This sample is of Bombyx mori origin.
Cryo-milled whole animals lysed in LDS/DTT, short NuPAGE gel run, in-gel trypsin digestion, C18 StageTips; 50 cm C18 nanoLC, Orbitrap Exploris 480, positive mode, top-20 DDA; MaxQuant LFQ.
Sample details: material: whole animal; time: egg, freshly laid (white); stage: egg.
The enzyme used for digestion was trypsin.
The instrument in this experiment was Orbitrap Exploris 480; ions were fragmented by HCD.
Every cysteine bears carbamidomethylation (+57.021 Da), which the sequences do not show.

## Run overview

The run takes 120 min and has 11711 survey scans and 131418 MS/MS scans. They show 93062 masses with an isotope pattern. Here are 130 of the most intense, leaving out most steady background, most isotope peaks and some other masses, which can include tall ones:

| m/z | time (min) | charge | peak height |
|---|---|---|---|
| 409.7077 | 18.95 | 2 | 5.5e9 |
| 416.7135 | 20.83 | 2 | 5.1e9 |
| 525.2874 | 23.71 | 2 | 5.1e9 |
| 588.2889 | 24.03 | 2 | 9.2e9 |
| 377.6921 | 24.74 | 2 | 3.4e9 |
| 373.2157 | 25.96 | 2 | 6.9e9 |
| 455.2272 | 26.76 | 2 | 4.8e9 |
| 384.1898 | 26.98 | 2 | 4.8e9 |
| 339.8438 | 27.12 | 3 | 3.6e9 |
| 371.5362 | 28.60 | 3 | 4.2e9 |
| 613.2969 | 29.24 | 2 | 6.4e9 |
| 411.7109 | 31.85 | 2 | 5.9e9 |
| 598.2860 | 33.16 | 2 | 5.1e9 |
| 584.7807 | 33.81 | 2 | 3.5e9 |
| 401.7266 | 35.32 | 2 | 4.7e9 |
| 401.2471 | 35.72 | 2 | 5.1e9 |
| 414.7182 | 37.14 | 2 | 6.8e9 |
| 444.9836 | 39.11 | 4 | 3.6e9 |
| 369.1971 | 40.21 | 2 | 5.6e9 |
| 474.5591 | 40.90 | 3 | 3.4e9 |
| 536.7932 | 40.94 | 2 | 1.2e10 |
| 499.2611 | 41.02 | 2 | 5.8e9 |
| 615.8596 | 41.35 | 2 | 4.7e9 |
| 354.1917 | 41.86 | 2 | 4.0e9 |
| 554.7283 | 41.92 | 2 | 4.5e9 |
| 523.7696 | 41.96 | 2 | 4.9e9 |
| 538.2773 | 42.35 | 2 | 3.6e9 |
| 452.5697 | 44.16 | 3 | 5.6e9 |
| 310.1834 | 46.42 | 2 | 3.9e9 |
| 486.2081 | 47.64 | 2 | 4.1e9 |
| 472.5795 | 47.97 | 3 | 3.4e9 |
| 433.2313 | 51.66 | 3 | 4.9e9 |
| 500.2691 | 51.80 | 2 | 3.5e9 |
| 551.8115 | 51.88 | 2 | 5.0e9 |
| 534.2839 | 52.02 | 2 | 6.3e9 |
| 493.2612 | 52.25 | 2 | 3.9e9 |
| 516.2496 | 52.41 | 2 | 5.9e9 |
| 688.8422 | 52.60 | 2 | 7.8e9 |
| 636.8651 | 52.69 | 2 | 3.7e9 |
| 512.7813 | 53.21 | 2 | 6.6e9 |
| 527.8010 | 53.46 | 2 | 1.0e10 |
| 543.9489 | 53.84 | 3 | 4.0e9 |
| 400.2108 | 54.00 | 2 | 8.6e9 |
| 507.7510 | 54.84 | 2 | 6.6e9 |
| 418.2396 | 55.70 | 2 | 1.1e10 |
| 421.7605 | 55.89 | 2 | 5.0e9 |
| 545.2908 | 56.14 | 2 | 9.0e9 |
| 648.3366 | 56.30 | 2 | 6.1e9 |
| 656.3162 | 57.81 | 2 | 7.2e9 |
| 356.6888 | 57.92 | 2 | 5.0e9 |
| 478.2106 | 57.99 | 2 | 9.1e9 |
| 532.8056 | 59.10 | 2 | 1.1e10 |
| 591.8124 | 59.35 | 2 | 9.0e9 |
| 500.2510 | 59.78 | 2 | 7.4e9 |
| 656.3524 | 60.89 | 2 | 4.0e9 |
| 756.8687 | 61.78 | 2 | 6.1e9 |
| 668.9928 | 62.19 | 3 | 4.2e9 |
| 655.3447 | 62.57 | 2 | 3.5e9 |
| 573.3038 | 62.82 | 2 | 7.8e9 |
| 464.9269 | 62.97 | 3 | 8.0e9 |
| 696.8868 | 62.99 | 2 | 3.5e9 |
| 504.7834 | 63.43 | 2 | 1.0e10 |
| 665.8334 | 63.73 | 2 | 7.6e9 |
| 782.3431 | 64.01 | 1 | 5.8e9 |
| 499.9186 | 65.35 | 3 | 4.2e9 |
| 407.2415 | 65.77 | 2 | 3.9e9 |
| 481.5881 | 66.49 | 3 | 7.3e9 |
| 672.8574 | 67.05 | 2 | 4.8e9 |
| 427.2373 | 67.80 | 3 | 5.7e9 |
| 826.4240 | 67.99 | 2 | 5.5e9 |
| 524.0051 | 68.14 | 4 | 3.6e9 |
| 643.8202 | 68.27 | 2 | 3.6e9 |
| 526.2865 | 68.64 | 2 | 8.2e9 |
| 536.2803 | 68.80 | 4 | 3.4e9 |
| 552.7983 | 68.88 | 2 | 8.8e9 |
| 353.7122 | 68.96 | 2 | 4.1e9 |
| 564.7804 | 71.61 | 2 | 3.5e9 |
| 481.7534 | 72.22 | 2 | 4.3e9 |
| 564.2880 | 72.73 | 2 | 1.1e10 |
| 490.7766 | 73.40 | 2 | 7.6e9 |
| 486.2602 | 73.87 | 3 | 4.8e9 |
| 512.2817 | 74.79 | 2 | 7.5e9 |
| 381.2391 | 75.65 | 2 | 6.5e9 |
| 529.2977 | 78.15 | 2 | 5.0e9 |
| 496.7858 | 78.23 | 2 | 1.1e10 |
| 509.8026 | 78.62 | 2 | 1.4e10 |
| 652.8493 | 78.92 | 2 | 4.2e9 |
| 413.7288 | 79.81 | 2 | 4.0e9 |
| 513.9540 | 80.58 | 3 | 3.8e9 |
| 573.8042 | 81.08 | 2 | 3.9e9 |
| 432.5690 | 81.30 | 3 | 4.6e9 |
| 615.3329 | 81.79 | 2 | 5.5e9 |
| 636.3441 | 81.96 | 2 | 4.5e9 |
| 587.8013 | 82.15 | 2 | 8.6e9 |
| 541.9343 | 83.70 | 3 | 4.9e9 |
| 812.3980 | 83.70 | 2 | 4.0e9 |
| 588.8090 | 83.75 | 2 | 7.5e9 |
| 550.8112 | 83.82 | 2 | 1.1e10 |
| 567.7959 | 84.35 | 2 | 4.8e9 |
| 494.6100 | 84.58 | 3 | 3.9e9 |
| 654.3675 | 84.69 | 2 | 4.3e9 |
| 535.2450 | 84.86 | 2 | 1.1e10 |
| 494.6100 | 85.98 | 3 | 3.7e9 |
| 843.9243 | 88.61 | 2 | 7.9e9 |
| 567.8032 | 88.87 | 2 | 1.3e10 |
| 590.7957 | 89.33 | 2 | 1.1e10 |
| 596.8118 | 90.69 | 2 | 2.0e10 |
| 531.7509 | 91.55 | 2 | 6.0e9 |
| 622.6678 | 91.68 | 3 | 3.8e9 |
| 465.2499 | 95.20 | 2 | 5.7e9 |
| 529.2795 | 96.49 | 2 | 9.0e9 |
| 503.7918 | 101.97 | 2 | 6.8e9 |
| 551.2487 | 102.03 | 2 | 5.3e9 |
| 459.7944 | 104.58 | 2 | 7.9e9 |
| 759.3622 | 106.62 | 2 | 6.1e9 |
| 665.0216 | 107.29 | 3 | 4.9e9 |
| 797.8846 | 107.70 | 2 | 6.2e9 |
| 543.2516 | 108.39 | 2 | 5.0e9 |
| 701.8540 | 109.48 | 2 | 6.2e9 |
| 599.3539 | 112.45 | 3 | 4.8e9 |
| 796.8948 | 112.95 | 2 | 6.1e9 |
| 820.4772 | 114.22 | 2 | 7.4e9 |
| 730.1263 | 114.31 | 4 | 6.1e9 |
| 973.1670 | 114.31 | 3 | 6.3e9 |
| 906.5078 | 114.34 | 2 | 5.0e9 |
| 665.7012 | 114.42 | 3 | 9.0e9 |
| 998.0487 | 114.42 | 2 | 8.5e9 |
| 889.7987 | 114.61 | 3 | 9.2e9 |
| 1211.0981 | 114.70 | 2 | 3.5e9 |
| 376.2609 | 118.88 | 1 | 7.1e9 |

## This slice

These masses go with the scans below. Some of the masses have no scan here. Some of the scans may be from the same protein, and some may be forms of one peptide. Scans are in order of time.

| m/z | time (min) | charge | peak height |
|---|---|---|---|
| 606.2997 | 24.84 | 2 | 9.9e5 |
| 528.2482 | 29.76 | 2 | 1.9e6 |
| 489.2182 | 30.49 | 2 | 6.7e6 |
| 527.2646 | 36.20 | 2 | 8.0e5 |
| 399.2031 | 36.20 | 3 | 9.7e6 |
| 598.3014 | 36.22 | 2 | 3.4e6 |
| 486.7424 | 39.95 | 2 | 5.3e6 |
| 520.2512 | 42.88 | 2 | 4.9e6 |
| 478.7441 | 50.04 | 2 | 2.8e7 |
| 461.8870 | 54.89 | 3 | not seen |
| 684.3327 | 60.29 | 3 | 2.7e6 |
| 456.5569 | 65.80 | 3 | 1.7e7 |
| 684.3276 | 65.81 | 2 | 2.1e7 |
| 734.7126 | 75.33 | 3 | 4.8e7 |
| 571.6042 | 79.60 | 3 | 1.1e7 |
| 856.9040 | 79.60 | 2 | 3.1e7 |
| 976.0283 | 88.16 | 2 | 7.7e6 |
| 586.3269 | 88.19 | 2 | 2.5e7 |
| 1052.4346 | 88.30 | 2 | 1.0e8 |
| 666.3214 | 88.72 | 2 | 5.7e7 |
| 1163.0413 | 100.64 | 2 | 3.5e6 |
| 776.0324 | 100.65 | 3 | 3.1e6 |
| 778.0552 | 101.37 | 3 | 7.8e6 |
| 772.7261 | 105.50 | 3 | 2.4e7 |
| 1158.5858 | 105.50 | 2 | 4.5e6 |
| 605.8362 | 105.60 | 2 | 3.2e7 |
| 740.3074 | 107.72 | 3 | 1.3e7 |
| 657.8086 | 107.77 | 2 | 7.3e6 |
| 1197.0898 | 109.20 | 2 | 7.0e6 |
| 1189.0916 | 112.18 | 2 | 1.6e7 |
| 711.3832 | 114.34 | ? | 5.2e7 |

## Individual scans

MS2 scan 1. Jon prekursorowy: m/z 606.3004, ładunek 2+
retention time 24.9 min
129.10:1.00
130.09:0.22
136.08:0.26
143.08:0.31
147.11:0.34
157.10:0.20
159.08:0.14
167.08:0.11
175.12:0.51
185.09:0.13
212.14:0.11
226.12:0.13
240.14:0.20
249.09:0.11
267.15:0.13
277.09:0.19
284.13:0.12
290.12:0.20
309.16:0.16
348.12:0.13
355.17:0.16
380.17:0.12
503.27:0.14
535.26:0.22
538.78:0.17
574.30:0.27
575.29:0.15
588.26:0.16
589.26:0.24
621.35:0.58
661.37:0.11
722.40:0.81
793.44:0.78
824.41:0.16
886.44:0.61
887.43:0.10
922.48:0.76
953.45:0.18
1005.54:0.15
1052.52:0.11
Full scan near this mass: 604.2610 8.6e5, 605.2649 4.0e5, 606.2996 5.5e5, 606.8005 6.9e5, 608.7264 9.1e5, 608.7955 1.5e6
Fragment matches: b2 143.08 | y1 175.12 | b3-CH4SO 226.12 | b3 290.12 | int AM[+15.9949]E 348.12 | b4-CH4SO 355.17 | y9-CH4SO²⁺ 503.27 | y9²⁺ 535.26 | precursor-CH4SO²⁺ 574.30 | y5 621.35 | y6 722.40 | y7 793.44 | y8 922.48
Match: AAM[+15.9949]EATGFNKR
Conf.: very strong, 99%
Alternative assignments: none

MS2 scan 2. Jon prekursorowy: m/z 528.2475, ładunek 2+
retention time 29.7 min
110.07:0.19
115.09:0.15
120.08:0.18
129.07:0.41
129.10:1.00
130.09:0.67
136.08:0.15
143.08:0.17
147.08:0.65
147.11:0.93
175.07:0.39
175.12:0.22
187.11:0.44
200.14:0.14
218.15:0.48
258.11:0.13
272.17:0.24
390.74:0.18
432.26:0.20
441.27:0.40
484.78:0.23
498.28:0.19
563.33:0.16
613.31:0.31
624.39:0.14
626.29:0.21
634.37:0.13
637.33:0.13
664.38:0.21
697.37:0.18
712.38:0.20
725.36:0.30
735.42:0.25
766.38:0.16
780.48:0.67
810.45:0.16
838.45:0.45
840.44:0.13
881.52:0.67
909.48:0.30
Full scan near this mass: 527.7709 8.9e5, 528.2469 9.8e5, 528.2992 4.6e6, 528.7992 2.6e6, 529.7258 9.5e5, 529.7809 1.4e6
Against scan 1, the neutral mass is about 156.11 Da lighter. Shared peaks include that scan's b2. Moved by the same mass: scan 1's y7 to 637.33 (y6 here), y8 to 766.38 (y7 here).
Fragment matches: a2 115.09 | imm(F) 120.08 | y1-H2O 129.10 | y1-NH3 130.09 | b2 143.08 | y1 147.11 | y6 637.33 | y7 766.38
Match: AAM[+15.9949]EATGFNK
Conf.: strong, 90%
Alternative assignments: none

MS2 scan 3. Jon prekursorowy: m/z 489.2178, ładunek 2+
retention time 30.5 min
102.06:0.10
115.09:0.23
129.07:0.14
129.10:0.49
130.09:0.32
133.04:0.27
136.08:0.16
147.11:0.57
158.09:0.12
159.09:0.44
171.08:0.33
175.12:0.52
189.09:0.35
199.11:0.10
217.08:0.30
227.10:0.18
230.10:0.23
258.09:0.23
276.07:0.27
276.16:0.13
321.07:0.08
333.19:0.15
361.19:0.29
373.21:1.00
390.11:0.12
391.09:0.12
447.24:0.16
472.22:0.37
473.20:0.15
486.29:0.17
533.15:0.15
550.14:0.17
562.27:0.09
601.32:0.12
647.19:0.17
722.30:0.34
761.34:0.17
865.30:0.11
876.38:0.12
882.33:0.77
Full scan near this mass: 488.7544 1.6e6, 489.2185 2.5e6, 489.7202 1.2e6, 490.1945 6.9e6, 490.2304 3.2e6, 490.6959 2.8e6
Fragment matches: imm(E) 102.06 | y1-H2O 129.10 | y1-NH3 130.09 | imm(C(cam)) 133.04 | y1 147.11 | a2 189.09 | b2 217.08 | y2 276.16 | y3 373.21 | int DCD 391.09 | y4 486.29 | y5 601.32 | y7 876.38
Match: TDCDIPEK
Conf.: very strong, 99%
Alternative assignments: none

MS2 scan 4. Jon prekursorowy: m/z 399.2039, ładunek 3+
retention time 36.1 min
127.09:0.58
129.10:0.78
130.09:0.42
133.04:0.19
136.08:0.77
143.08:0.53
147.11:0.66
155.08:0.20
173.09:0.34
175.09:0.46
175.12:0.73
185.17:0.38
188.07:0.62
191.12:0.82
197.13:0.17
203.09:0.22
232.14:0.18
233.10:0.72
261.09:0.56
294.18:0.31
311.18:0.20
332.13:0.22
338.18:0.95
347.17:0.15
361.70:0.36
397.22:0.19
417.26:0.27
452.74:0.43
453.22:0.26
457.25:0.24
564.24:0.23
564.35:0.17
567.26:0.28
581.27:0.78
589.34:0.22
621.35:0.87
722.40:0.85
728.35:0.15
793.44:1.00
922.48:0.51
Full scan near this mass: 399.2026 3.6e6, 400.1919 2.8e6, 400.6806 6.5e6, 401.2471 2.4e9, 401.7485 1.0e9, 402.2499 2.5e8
Relative to scan 1, the neutral mass is about 16.00 Da lighter. The peaks in common include scan 1's b2, y1, y5, y6, y7 and y8.
Fragment matches: b2 143.08 | y1 175.12 | y5²⁺ 311.18 | int AME 332.13 | y6²⁺ 361.70 | y7²⁺ 397.22 | y3 417.26 | y8-H2O²⁺ 452.74 | y5 621.35 | y6 722.40 | y7 793.44 | y8 922.48
Match: AAMEATGFNKR
Conf.: very strong, 99%
Alternative assignments: none

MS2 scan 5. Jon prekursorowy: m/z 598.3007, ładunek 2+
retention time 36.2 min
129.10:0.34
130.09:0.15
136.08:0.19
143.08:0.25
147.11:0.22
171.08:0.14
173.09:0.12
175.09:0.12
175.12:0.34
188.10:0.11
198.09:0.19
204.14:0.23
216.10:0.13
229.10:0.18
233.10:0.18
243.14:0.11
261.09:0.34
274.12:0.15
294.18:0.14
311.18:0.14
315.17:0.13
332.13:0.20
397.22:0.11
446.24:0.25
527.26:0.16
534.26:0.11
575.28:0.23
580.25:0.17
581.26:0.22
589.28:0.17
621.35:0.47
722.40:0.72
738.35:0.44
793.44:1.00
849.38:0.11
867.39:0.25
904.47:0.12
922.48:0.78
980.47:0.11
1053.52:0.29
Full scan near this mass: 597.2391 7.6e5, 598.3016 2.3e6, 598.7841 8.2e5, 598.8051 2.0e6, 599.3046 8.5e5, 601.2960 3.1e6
Same neutral mass as scan 4, at another charge and at about the same time. Recurring here: that scan's b2, y1, y5, y6, y7, y7²⁺ and y8.
Fragment matches: b2 143.08 | int AT 173.09 | y1 175.12 | int ME-CO 233.10 | int ME 261.09 | b3 274.12 | int AME 332.13 | y7²⁺ 397.22 | y9²⁺ 527.26 | y5 621.35 | y6 722.40 | y7 793.44 | y8-H2O 904.47 | y8 922.48 | y9 1053.52
Match: AAMEATGFNKR
Conf.: very strong, 99%
Alternative assignments: none
Likely co-fragmented peptide: QSLEYENQGK, 2+, precursor 598.29. Ions: y1 147.11 | y2 204.14 | b2 216.10 | y4 446.24 | y5 575.28 | y6 738.35 | y7 867.39 | y8 980.47

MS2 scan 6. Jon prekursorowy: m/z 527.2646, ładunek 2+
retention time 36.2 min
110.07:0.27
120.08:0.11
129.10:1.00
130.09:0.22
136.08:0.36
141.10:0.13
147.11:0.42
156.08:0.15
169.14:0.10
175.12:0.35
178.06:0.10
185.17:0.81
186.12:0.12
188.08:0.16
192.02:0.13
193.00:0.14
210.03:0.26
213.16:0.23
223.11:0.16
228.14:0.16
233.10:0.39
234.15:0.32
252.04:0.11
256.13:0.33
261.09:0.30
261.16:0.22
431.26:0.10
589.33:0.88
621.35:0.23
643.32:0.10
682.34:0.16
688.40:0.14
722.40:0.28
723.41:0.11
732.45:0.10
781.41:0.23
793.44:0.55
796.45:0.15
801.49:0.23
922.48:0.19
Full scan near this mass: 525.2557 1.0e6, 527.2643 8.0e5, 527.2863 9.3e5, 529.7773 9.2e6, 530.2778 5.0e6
Relative to scan 5, this peptide measures about 142.07 Da lighter. Recurring here: that scan's y1, y5, y6, y7 and y8.
Fragment matches: imm(F) 120.08 | y1 175.12 | a2 233.10 | b2 261.09 | y5 621.35 | y6 722.40 | y7 793.44 | y8 922.48
Match: MEATGFNKR
Conf.: very strong, 99%
Alternative assignments: none

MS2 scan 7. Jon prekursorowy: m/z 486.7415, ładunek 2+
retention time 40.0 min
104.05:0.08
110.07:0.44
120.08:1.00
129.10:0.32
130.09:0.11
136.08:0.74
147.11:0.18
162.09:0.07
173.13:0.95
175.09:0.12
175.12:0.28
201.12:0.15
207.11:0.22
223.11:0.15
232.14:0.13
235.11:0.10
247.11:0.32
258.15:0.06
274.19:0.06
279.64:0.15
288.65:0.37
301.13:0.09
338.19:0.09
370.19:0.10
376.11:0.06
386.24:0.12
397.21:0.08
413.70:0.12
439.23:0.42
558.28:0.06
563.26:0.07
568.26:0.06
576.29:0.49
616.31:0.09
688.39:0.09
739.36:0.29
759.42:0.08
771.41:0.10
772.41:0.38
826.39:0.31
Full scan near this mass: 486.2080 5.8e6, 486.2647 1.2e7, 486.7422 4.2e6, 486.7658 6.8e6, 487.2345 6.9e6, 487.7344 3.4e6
Fragment matches: imm(M) 104.05 | y1-H2O 129.10 | y1-NH3 130.09 | imm(Y) 136.08 | y1 147.11 | y3 397.21
Match: M[+15.9949]ETVVSYK
Conf.: strong, 90%
Alternative assignments: none

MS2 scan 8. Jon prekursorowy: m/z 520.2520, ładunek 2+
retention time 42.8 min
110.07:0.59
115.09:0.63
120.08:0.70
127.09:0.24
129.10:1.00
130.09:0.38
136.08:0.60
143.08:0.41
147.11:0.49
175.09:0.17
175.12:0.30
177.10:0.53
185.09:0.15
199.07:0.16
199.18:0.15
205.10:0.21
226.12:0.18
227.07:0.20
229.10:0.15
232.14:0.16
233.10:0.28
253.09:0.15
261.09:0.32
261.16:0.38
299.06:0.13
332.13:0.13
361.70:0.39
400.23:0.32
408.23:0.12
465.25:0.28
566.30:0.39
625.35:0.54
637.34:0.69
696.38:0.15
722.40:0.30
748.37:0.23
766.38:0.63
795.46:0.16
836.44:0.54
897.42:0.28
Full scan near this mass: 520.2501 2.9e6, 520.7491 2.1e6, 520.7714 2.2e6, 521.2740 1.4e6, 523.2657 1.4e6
Relative to scan 2, this peptide measures about 15.99 Da lighter. Shared peaks include that scan's b2, y1, y6 and y7.
Fragment matches: a2 115.09 | imm(F) 120.08 | y1-H2O 129.10 | y1-NH3 130.09 | b2 143.08 | y1 147.11 | int ME-CO 233.10 | int ME 261.09 | y2 261.16 | y3 408.23 | y4 465.25 | y5 566.30 | y6 637.34 | y7-H2O 748.37 | y7 766.38 | y8 897.42
Match: AAMEATGFNK
Conf.: very strong, 99%
Alternative assignments: none
Likely co-fragmented peptide: GFGGPPQPQR, 2+, precursor 520.77. Ions: y1 175.12 | b2 205.10 | y3 400.23 | y5 625.35 | y6 722.40 | y8 836.44

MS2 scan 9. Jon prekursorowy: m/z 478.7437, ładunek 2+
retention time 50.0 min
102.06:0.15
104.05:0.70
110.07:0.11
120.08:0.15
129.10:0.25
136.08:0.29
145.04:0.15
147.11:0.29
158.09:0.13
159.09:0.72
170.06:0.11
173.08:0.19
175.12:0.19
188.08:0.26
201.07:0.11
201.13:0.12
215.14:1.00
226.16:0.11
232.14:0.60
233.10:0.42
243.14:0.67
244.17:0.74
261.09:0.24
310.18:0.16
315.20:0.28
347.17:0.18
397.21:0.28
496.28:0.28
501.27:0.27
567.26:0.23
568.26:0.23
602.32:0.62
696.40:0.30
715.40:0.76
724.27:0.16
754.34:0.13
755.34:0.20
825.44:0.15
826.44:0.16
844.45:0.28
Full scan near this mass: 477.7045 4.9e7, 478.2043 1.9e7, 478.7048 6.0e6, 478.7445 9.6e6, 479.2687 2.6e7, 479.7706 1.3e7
Fragment matches: imm(E) 102.06 | imm(M) 104.05 | y1-H2O 129.10 | imm(Y) 136.08 | y1 147.11 | a2 233.10 | b2 261.09 | y2 310.18 | y3 397.21 | y4 496.28 | y6 696.40 | y7 825.44 | y7 M+1 826.44
Match: METVVSYK
Conf.: very strong, 99%
Alternative assignments: none

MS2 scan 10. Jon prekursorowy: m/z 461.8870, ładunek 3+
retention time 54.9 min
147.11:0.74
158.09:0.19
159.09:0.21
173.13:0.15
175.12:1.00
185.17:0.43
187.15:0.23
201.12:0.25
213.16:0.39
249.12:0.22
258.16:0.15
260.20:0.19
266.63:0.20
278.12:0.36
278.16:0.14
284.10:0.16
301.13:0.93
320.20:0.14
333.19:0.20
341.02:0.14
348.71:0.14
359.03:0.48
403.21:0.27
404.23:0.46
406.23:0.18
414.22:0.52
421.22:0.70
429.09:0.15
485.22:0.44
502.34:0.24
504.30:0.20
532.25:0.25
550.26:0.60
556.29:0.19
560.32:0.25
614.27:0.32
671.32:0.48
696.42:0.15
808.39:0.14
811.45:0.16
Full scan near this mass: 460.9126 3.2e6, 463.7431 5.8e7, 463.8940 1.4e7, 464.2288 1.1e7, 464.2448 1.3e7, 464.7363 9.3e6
Fragment matches: y1-NH3 158.09 | y1 175.12 | y2-CH4SO 258.16 | b2 301.13 | b3 414.22 | y3-CH4SO 421.22 | y3 485.22 | y4-CH4SO 550.26 | b5 556.29 | y4 614.27 | b6 671.32
Match: YHIAADVEYM[+15.9949]R
Conf.: very strong, 99%
Alternative assignments: none

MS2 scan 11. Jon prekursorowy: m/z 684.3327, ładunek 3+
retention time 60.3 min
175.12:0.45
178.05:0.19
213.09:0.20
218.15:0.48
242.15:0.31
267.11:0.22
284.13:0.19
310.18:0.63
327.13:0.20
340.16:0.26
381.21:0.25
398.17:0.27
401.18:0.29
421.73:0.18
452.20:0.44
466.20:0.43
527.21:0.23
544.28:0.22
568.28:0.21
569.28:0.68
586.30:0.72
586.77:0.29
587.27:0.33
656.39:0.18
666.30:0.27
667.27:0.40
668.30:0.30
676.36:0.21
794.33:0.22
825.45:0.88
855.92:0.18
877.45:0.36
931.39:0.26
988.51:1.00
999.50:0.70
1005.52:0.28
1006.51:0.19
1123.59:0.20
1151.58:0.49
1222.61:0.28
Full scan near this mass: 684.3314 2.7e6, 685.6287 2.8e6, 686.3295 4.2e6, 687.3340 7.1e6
Fragment matches: y2 310.18 | b3 340.16 | b8²⁺ 466.20 | int IQYY 568.28 | int IQYY M+1 569.28 | b10²⁺ 586.77 | b10²⁺ M+1 587.27 | b11²⁺ 668.30 | b7 794.33 | y6 877.45 | b8 931.39 | y7 1005.52
Match: TTHHEMGHIQYYLQYK at M+2
Conf.: strong, 90%
Alternative assignments: none

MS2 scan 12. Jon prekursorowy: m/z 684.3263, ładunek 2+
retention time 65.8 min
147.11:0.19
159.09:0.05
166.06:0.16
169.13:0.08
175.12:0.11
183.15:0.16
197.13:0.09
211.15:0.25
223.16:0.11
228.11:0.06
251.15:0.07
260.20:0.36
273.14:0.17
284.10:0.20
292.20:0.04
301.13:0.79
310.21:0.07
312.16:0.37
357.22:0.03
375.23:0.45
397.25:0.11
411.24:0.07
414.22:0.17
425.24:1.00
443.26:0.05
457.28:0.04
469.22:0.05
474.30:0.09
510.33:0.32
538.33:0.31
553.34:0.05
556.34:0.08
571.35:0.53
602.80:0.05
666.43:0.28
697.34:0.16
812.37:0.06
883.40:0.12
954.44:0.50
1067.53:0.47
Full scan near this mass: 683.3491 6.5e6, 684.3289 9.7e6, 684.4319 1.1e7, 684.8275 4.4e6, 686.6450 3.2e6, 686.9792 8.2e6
Against scan 10, this peptide measures about 16.00 Da lighter. Shared peaks include scan 10's b2, b3 and y1. Shifted by that mass: that scan's y3 to 469.22.
Fragment matches: y1 175.12 | a2 273.14 | b2 301.13 | b3 414.22 | y3 469.22 | y10²⁺ 602.80 | y5 697.34 | y6 812.37 | y7 883.40 | y8 954.44 | y9 1067.53
Match: YHIAADVEYMR
Conf.: very strong, 99%
Alternative assignments: none

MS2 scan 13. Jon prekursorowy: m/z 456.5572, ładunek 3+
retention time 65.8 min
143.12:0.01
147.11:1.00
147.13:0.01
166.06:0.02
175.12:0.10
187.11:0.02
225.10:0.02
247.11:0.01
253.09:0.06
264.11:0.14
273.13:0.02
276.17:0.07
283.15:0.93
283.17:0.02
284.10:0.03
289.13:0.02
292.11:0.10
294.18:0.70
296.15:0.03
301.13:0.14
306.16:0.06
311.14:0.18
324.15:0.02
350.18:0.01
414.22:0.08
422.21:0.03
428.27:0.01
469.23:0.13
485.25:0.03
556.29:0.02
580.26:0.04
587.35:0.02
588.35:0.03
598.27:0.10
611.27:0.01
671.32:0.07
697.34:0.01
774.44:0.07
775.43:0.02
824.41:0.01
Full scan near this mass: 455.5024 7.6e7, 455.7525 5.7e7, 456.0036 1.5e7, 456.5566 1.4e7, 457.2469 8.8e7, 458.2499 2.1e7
Same neutral mass as scan 12, in a different charge state and at about the same time. Recurring here: that scan's b2, b3, y1, y3 and y5.
Fragment matches: y1 175.12 | a2 273.13 | y2-NH3 289.13 | b2 301.13 | y2 306.16 | b3 414.22 | y3 469.23 | b4 485.25 | b5 556.29 | y4-H2O 580.26 | y4 598.27 | b6 671.32 | y5 697.34
Match: YHIAADVEYMR
Conf.: strong, 90%
Alternative assignments: none

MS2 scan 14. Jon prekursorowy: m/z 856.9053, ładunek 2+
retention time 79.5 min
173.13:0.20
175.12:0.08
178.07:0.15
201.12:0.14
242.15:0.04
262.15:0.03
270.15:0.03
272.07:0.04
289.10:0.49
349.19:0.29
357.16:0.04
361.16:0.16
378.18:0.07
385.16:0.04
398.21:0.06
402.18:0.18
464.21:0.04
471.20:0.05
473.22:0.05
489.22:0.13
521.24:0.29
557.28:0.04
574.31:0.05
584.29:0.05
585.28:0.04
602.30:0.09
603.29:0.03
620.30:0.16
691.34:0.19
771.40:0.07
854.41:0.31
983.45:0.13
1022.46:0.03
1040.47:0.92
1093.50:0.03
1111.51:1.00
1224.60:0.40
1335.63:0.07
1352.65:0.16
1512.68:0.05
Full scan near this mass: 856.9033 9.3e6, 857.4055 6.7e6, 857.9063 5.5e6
Fragment matches: a2 173.13 | y1 175.12 | b2 201.12 | int QL 242.15 | y2 262.15 | int CQ 289.10 | y3 349.19 | b3 361.16 | int LCQ 402.18 | y4 464.21 | b4-H2O 471.20 | int CQLA 473.22 | b4 489.22 | y5 521.24 | a5 574.31 | b5-H2O 584.29 | b5-NH3 585.28 | b5 602.30 | y6 620.30 | y7 691.34 | y8 854.41 | y9 983.45 | b9 1022.46 | y10 1040.47 | b10 1093.50 | y11 1111.51 | y12 1224.60 | y13-NH3 1335.63 | y13 1352.65 | y14 1512.68
Match: SLCQLAGEYAVGDSSR
Conf.: very strong, 99%
Alternative assignments: none

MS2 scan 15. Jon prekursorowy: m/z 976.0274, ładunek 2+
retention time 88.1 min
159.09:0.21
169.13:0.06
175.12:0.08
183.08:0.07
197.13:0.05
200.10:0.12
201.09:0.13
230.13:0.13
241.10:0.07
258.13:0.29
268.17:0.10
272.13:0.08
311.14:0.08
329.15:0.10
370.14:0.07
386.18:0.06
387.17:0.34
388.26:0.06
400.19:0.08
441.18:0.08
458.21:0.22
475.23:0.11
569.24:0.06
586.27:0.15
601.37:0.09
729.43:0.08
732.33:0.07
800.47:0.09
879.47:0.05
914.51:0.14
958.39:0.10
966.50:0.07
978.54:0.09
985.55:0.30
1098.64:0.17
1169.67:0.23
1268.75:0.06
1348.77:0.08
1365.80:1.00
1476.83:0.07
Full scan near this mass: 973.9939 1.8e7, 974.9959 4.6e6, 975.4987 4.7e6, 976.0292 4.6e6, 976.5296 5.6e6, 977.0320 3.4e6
Fragment matches: imm(W) 159.09 | int PV-CO 169.13 | int AE-H2O 183.08 | int PV 197.13 | int AQ 200.10 | int AE 201.09 | a2 230.13 | b2 258.13 | int PVA 268.17 | int AEA 272.13 | int EAQ-H2O 311.14 | int EAQ 329.15 | b3 387.17 | y3 388.26 | int AEAQ 400.19 | b4 458.21 | b5-NH3 569.24 | b5 586.27 | y5 601.37 | y6 729.43 | y7 800.47 | y8 914.51 | y9 985.55 | y10 1098.64 | y11 1169.67 | y13-NH3 1348.77 | y13 1365.80 | y14-NH3 1476.83
Match: WAEAQPVAIANAQNVQLK
Conf.: very strong, 99%
Alternative assignments: none

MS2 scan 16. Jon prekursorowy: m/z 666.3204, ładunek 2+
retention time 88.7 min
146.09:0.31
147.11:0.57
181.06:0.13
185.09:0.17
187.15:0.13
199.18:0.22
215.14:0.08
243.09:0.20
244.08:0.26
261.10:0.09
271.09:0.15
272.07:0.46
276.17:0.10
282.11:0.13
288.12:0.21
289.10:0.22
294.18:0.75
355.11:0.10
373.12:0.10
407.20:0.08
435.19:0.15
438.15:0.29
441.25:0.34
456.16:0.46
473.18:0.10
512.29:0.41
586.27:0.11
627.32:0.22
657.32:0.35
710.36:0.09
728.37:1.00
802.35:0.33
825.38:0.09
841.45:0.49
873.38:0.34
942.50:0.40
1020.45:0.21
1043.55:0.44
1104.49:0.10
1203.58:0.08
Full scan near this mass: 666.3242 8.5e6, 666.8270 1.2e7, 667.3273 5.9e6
Fragment matches: y1 147.11 | int TI-CO 187.15 | int TI 215.14 | a2 261.10 | b2-H2O 271.09 | b2-NH3 272.07 | y2-H2O 276.17 | int TDA 288.12 | b2 289.10 | y2 294.18 | b3-NH3 373.12 | int TDAF 435.19 | y3 441.25 | b4-H2O 473.18 | y4 512.29 | b5-H2O 586.27 | y5 627.32 | precursor-H2O²⁺ 657.32 | y6-H2O 710.36 | y6 728.37 | b7-H2O 802.35 | y7 841.45 | b8-H2O 873.38 | y8 942.50 | b9-H2O 1020.45 | y9 1043.55 | y10 1203.58
Match: QCTTITDAFFK
Conf.: very strong, 99%
Alternative assignments: none

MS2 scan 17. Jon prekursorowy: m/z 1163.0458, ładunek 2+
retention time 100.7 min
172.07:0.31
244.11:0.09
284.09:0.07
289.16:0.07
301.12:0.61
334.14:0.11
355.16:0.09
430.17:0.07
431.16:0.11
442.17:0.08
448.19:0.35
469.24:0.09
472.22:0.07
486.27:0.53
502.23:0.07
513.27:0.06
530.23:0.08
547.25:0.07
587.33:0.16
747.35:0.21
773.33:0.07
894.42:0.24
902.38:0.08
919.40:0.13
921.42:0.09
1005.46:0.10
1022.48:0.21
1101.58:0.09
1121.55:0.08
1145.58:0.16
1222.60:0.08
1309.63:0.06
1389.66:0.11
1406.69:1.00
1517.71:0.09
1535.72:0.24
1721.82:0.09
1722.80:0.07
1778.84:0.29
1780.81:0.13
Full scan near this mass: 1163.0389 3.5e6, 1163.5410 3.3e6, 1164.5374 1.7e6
Fragment matches: b2 172.07 | int GW 244.11 | b3-NH3 284.09 | b3 301.12 | int GEF 334.14 | b4-H2O 430.17 | b4-NH3 431.16 | b4 448.19 | y4-NH3 469.24 | int VGWE 472.22 | y4 486.27 | int PSTVQ 513.27 | b5-NH3 530.23 | b5 547.25 | y6 747.35 | b7-NH3 773.33 | y7 894.42 | b8-NH3 902.38 | b8 919.40 | y8-NH3 1005.46 | y8 1022.48 | y9 1121.55 | y10 1222.60 | y11 1309.63 | y12-NH3 1389.66 | y12 1406.69 | y13-H2O 1517.71 | y13 1535.72 | y14 1721.82 | y15 1778.84
Match: NGEFVGWEPSTVQFCTPNQK
Conf.: very strong, 99%
Alternative assignments: none

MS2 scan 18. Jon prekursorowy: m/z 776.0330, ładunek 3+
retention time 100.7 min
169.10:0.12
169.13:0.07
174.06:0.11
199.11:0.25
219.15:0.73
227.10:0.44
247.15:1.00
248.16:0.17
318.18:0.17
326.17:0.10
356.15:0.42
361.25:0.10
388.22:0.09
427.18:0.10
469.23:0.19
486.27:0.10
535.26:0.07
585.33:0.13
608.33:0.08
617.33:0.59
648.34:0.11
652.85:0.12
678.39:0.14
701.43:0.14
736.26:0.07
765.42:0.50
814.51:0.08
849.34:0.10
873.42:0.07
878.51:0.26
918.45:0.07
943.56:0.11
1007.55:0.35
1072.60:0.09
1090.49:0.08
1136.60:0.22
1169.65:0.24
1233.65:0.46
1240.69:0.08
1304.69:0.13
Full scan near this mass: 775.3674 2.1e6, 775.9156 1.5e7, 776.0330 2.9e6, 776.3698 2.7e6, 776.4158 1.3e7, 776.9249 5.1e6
Fragment matches: y4-NH3 469.23 | y4 486.27
Match: NGEFVGWEPSTVQFCTPNQK at M+1
Conf.: weak, 50%
Alternative assignments: anything else, weak, 50%

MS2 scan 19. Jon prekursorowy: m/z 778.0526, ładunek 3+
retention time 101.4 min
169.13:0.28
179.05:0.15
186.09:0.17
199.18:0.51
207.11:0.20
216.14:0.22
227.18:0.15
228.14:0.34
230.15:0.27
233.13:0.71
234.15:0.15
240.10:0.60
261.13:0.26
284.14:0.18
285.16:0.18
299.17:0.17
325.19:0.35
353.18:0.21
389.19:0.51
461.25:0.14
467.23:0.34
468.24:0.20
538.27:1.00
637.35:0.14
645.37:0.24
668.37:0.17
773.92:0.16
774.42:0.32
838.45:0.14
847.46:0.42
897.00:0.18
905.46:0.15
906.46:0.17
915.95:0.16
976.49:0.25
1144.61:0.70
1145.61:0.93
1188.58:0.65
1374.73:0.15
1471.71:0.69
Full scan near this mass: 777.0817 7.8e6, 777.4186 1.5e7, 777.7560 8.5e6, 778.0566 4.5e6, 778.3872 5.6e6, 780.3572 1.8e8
Fragment matches: a2 233.13 | b2 261.13 | int QLG 299.17 | b3-CH4SO 325.19 | b3 389.19 | y4 461.25 | y6 645.37 | y7 774.42 | y8 905.46 | y8 M+1 906.46 | y17²⁺ 915.95 | y9 976.49 | y11 1188.58 | y13 1471.71
Match: M[+15.9949]LQLGSSKPWPDAMEAITGQR
Conf.: strong, 90%
Alternative assignments: none

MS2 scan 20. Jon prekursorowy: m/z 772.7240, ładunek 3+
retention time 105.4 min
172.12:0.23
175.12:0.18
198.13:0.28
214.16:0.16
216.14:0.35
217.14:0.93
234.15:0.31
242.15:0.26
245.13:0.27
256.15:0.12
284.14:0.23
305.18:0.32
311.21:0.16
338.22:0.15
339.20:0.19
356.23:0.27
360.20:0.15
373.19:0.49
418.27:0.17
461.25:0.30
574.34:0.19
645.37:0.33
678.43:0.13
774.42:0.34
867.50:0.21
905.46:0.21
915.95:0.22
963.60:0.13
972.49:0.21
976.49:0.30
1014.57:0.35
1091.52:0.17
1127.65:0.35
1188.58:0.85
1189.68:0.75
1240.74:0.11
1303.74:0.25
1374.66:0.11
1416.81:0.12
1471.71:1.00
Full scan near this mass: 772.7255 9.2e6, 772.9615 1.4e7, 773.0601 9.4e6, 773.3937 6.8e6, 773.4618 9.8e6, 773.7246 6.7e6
Against scan 19, the neutral mass is about 15.99 Da lighter. Recurring here: scan 19's y4, y6, y7, y8, y9, y11, y13 and y17²⁺. Shifted by that mass: that scan's b3 to 373.19.
Fragment matches: y1 175.12 | int SK-H2O 198.13 | int LQ-CO 214.16 | int SK 216.14 | a2 217.14 | int LQ 242.15 | b2 245.13 | int PW-CO 256.15 | int PW 284.14 | y3 360.20 | b3 373.19 | y4 461.25 | y5 574.34 | y6 645.37 | y7 774.42 | y8 905.46 | y17²⁺ 915.95 | y18²⁺ 972.49 | y9 976.49 | y10 1091.52 | y11 1188.58 | y12 1374.66 | y13 1471.71
Match: MLQLGSSKPWPDAMEAITGQR
Conf.: very strong, 99%
Alternative assignments: none
Likely co-fragmented peptide: KLNPETALFIIASK, 2+, precursor 772.96. Ions: y2 234.15 | y3 305.18 | b3 356.23 | y4 418.27 | y6 678.43 | b8 867.50 | b9 1014.57 | b10 1127.65 | b11 1240.74 | y12 1303.74 | y13 1416.81

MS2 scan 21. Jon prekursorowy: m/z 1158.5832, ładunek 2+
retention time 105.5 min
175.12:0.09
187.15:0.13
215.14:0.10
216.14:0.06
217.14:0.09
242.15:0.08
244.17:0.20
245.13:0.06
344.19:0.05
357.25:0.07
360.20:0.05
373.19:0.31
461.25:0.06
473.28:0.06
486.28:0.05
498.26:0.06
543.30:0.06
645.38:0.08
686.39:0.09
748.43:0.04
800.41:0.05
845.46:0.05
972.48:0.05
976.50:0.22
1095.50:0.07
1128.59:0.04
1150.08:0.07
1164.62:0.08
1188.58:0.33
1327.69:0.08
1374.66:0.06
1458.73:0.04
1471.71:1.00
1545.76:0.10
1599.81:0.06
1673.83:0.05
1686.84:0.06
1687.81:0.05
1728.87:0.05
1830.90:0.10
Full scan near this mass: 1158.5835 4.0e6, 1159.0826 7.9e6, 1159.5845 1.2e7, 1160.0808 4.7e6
The same neutral mass as scan 20, at another charge and at about the same time. Shared peaks include that scan's y1, y3, y4, y6, y9, y11, y12 and y13.
Fragment matches: y1 175.12 | int IT-CO 187.15 | int IT 215.14 | int SK 216.14 | a2 217.14 | int LQ 242.15 | b2 245.13 | y3 360.20 | b3 373.19 | y4 461.25 | b4 486.28 | b5 543.30 | y6 645.38 | y14²⁺ 800.41 | b8 845.46 | y9 976.50 | b10 1128.59 | precursor-NH3²⁺ 1150.08 | y11 1188.58 | y12 1374.66 | y13 1471.71 | y14 1599.81 | y15 1686.84 | y17 1830.90
Match: MLQLGSSKPWPDAMEAITGQR
Conf.: very strong, 99%
Alternative assignments: none

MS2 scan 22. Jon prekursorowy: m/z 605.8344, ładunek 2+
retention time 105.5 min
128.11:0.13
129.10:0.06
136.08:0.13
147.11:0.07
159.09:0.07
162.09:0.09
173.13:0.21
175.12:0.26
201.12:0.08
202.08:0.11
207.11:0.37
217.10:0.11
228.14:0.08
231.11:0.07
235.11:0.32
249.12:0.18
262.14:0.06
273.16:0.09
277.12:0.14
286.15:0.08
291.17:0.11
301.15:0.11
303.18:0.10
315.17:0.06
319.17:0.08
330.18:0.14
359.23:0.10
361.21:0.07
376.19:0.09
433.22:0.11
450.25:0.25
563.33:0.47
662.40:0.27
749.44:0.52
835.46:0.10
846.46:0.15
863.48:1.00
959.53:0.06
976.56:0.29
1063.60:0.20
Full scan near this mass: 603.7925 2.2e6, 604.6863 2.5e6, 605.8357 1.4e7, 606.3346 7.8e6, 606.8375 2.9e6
Fragment matches: int SI-CO 173.13 | y1 175.12 | int SI 201.12 | int NS 202.08 | a2 207.11 | b2-H2O 217.10 | int IN 228.14 | b2 235.11 | y2-NH3 286.15 | int NSV 301.15 | y2 303.18 | int SIN 315.17 | b3-H2O 330.18 | y3 450.25 | y4 563.33 | y5 662.40 | y6 749.44 | y7-NH3 846.46 | y7 863.48 | y8-NH3 959.53 | y8 976.56 | y9 1063.60
Match: FSINSVLFQR
Conf.: very strong, 99%
Alternative assignments: none

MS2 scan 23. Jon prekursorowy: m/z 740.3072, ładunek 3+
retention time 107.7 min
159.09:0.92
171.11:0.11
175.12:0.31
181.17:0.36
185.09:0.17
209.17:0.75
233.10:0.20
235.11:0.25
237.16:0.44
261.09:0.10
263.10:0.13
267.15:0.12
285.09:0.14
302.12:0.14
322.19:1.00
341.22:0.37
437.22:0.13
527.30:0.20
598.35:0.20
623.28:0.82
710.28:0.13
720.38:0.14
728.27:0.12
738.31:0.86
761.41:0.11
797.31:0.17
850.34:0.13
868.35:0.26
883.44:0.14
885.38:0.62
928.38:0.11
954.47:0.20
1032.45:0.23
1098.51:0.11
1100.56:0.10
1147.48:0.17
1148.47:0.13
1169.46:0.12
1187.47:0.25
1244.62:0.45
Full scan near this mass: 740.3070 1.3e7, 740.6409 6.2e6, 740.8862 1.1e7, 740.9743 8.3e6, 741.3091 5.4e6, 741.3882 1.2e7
Fragment matches: imm(W) 159.09 | y1 175.12 | a2 233.10 | int DF-CO 235.11 | b2 261.09 | int DF 263.10 | int WD 302.12 | y2 322.19 | y3 437.22 | y5 623.28 | b6-H2O 710.28 | y6 738.31 | b7-H2O 797.31 | b8-H2O 868.35 | y7 885.38 | y8 1032.45 | y9 1147.48 | b10-H2O 1169.46 | b10 1187.47
Match: EMVCHASAWDFFDGEDFR
Conf.: very strong, 99%
Alternative assignments: none

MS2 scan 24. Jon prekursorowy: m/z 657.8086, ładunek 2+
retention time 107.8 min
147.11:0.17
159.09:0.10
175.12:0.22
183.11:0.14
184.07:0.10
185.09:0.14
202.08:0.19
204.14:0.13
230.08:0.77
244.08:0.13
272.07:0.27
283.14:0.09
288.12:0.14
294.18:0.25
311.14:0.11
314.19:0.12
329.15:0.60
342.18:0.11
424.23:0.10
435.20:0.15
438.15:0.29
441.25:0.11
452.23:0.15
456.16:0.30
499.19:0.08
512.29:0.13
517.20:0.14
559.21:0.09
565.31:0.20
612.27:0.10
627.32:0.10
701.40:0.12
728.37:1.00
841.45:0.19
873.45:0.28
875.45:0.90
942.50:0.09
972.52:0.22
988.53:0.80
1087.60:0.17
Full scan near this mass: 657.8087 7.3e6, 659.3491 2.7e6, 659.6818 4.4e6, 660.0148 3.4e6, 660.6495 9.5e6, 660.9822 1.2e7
Relative to scan 16, this peptide measures about 17.02 Da lighter. Recurring here: scan 16's y1, y2, y3, y4, y5, y6, y7 and y8. Moved by the same mass: scan 16's b2 to 272.07.
Fragment matches: y1 147.11 | a2 244.08 | b2 272.07 | int TDA 288.12 | y2 294.18 | y3-NH3 424.23 | y3 441.25 | b4-H2O 456.16 | y4 512.29 | y5 627.32 | y6 728.37 | y7 841.45 | y8 942.50
Match: [-17.0265]-QCTTITDAFFK
Conf.: very strong, 99%
Alternative assignments: none

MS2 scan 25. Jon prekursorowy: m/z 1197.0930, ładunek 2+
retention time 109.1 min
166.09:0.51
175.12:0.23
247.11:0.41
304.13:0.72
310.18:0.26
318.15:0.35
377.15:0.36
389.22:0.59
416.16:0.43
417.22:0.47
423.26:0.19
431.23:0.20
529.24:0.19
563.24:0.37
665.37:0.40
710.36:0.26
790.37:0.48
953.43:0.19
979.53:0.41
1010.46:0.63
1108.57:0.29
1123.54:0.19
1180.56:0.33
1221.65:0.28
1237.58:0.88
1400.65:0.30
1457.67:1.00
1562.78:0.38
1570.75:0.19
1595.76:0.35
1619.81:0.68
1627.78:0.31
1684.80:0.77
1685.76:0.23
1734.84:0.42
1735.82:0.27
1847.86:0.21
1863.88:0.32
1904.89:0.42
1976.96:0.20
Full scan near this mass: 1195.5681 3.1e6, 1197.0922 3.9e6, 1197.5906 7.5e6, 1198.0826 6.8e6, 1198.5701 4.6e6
Fragment matches: b2 247.11 | b3 304.13 | y2 310.18 | int M[+15.9949]GL 318.15 | a4 389.22 | b4 417.22 | y3 423.26 | int M[+15.9949]GLL 431.23 | y5 665.37 | y8 979.53 | y9 1108.57 | y10 1221.65 | y13 1562.78 | y14 1619.81 | y15 1734.84 | y16 1863.88 | y17 1976.96
Match: VM[+15.9949]GLLEDGPEN[+0.9840]LESNINQLYK
Conf.: strong, 95%
Alternative assignments: none

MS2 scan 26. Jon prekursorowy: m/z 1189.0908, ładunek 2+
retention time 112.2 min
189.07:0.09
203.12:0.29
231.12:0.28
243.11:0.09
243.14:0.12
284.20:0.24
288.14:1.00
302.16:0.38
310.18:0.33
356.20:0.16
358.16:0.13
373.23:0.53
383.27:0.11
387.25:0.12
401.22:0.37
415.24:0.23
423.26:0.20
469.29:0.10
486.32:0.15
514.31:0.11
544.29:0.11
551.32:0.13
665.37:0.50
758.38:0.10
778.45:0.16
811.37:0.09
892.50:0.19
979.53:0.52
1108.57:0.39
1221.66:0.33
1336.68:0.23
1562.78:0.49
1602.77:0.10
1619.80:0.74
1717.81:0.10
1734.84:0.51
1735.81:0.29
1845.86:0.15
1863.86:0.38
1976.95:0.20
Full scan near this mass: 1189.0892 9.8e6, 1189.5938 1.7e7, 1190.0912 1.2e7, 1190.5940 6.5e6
Compared with scan 25, this peptide measures about 16.00 Da lighter. Shared peaks include that scan's y8, y9, y10, y13, y14, y15, y16 and y17. Shifted by that mass: that scan's b4 to 401.22.
Fragment matches: int MG 189.07 | a2 203.12 | b2 231.12 | int NQ 243.11 | int LE 243.14 | int GLL 284.20 | b3 288.14 | int MGL 302.16 | y2 310.18 | int INQ 356.20 | int LED 358.16 | a4 373.23 | b4 401.22 | int MGLL 415.24 | y3 423.26 | a5 486.32 | b5 514.31 | y4 551.32 | y5 665.37 | b7 758.38 | y6 778.45 | y7 892.50 | y8 979.53 | y9 1108.57 | y10 1221.66 | y11 1336.68 | y13 1562.78 | y14-NH3 1602.77 | y14 1619.80 | y15-NH3 1717.81 | y15 1734.84 | y16-H2O 1845.86 | y16 1863.86 | y17 1976.95
Match: VMGLLEDGPEN[+0.9840]LESNINQLYK
Conf.: very strong, 99%
Alternative assignments: none

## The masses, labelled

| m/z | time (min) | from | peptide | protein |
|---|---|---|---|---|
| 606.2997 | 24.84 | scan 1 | AAM[+15.9949]EATGFNKR | Angiotensin-converting enzyme (B9X255) |
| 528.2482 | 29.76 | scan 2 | AAM[+15.9949]EATGFNK | Angiotensin-converting enzyme (B9X255) |
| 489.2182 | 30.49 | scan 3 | TDCDIPEK | HORMA domain-containing protein (A0A8R2AHF2) |
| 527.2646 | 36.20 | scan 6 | MEATGFNKR | Angiotensin-converting enzyme (B9X255) |
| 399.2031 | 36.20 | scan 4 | AAMEATGFNKR | Angiotensin-converting enzyme (B9X255) |
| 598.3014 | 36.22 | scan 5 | AAMEATGFNKR | Angiotensin-converting enzyme (B9X255) |
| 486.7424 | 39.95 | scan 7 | M[+15.9949]ETVVSYK | HORMA domain-containing protein (A0A8R2AHF2) |
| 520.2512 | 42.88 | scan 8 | AAMEATGFNK | Angiotensin-converting enzyme (B9X255) |
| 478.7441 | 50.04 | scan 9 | METVVSYK | HORMA domain-containing protein (A0A8R2AHF2) |
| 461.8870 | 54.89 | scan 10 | YHIAADVEYM[+15.9949]R | Angiotensin-converting enzyme (B9X255) |
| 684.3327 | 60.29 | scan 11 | TTHHEMGHIQYYLQYK at M+2 | Angiotensin-converting enzyme (B9X255) |
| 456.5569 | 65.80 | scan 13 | YHIAADVEYMR | Angiotensin-converting enzyme (B9X255) |
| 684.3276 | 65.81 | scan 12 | YHIAADVEYMR | Angiotensin-converting enzyme (B9X255) |
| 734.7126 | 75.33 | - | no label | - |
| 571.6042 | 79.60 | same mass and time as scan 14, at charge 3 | SLCQLAGEYAVGDSSR | Angiotensin-converting enzyme (B9X255) |
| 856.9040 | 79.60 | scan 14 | SLCQLAGEYAVGDSSR | Angiotensin-converting enzyme (B9X255) |
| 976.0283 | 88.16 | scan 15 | WAEAQPVAIANAQNVQLK | HORMA domain-containing protein (A0A8R2AHF2) |
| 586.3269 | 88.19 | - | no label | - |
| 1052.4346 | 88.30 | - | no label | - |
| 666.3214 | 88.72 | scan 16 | QCTTITDAFFK | Angiotensin-converting enzyme (B9X255) |
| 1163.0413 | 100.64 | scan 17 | NGEFVGWEPSTVQFCTPNQK | Angiotensin-converting enzyme (B9X255) |
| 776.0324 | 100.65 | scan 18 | NGEFVGWEPSTVQFCTPNQK at M+1 (uncertain) | Angiotensin-converting enzyme (B9X255), if the peptide is right |
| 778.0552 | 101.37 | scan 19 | M[+15.9949]LQLGSSKPWPDAMEAITGQR | Angiotensin-converting enzyme (B9X255) |
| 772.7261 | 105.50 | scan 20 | MLQLGSSKPWPDAMEAITGQR | Angiotensin-converting enzyme (B9X255) |
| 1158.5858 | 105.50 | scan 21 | MLQLGSSKPWPDAMEAITGQR | Angiotensin-converting enzyme (B9X255) |
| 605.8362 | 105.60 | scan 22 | FSINSVLFQR | HORMA domain-containing protein (A0A8R2AHF2) |
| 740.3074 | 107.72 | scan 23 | EMVCHASAWDFFDGEDFR | Angiotensin-converting enzyme (B9X255) |
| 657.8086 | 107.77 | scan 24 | [-17.0265]-QCTTITDAFFK | Angiotensin-converting enzyme (B9X255) |
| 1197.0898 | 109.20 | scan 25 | VM[+15.9949]GLLEDGPEN[+0.9840]LESNINQLYK | Angiotensin-converting enzyme (B9X255) |
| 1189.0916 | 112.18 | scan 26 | VMGLLEDGPEN[+0.9840]LESNINQLYK | Angiotensin-converting enzyme (B9X255) |
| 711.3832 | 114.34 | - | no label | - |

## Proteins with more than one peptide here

- Scans 1, 2, 4, 5, 6, 8, 10, 11, 12, 13, 14, 16, 17, 19, 20, 21, 23, 24, 25 and 26: 11 peptides of Angiotensin-converting enzyme (B9X255). These scans cover residues 343-360, 363-389, 423-443, 506-516, 530-545, 565-585 and 610-640 of its 647 residues. Scan 18 may belong here too.
- Scans 3, 7, 9, 15 and 22: 4 peptides of HORMA domain-containing protein (A0A8R2AHF2). These scans cover residues 25-34, 163-188 and 197-204 of its 207 residues.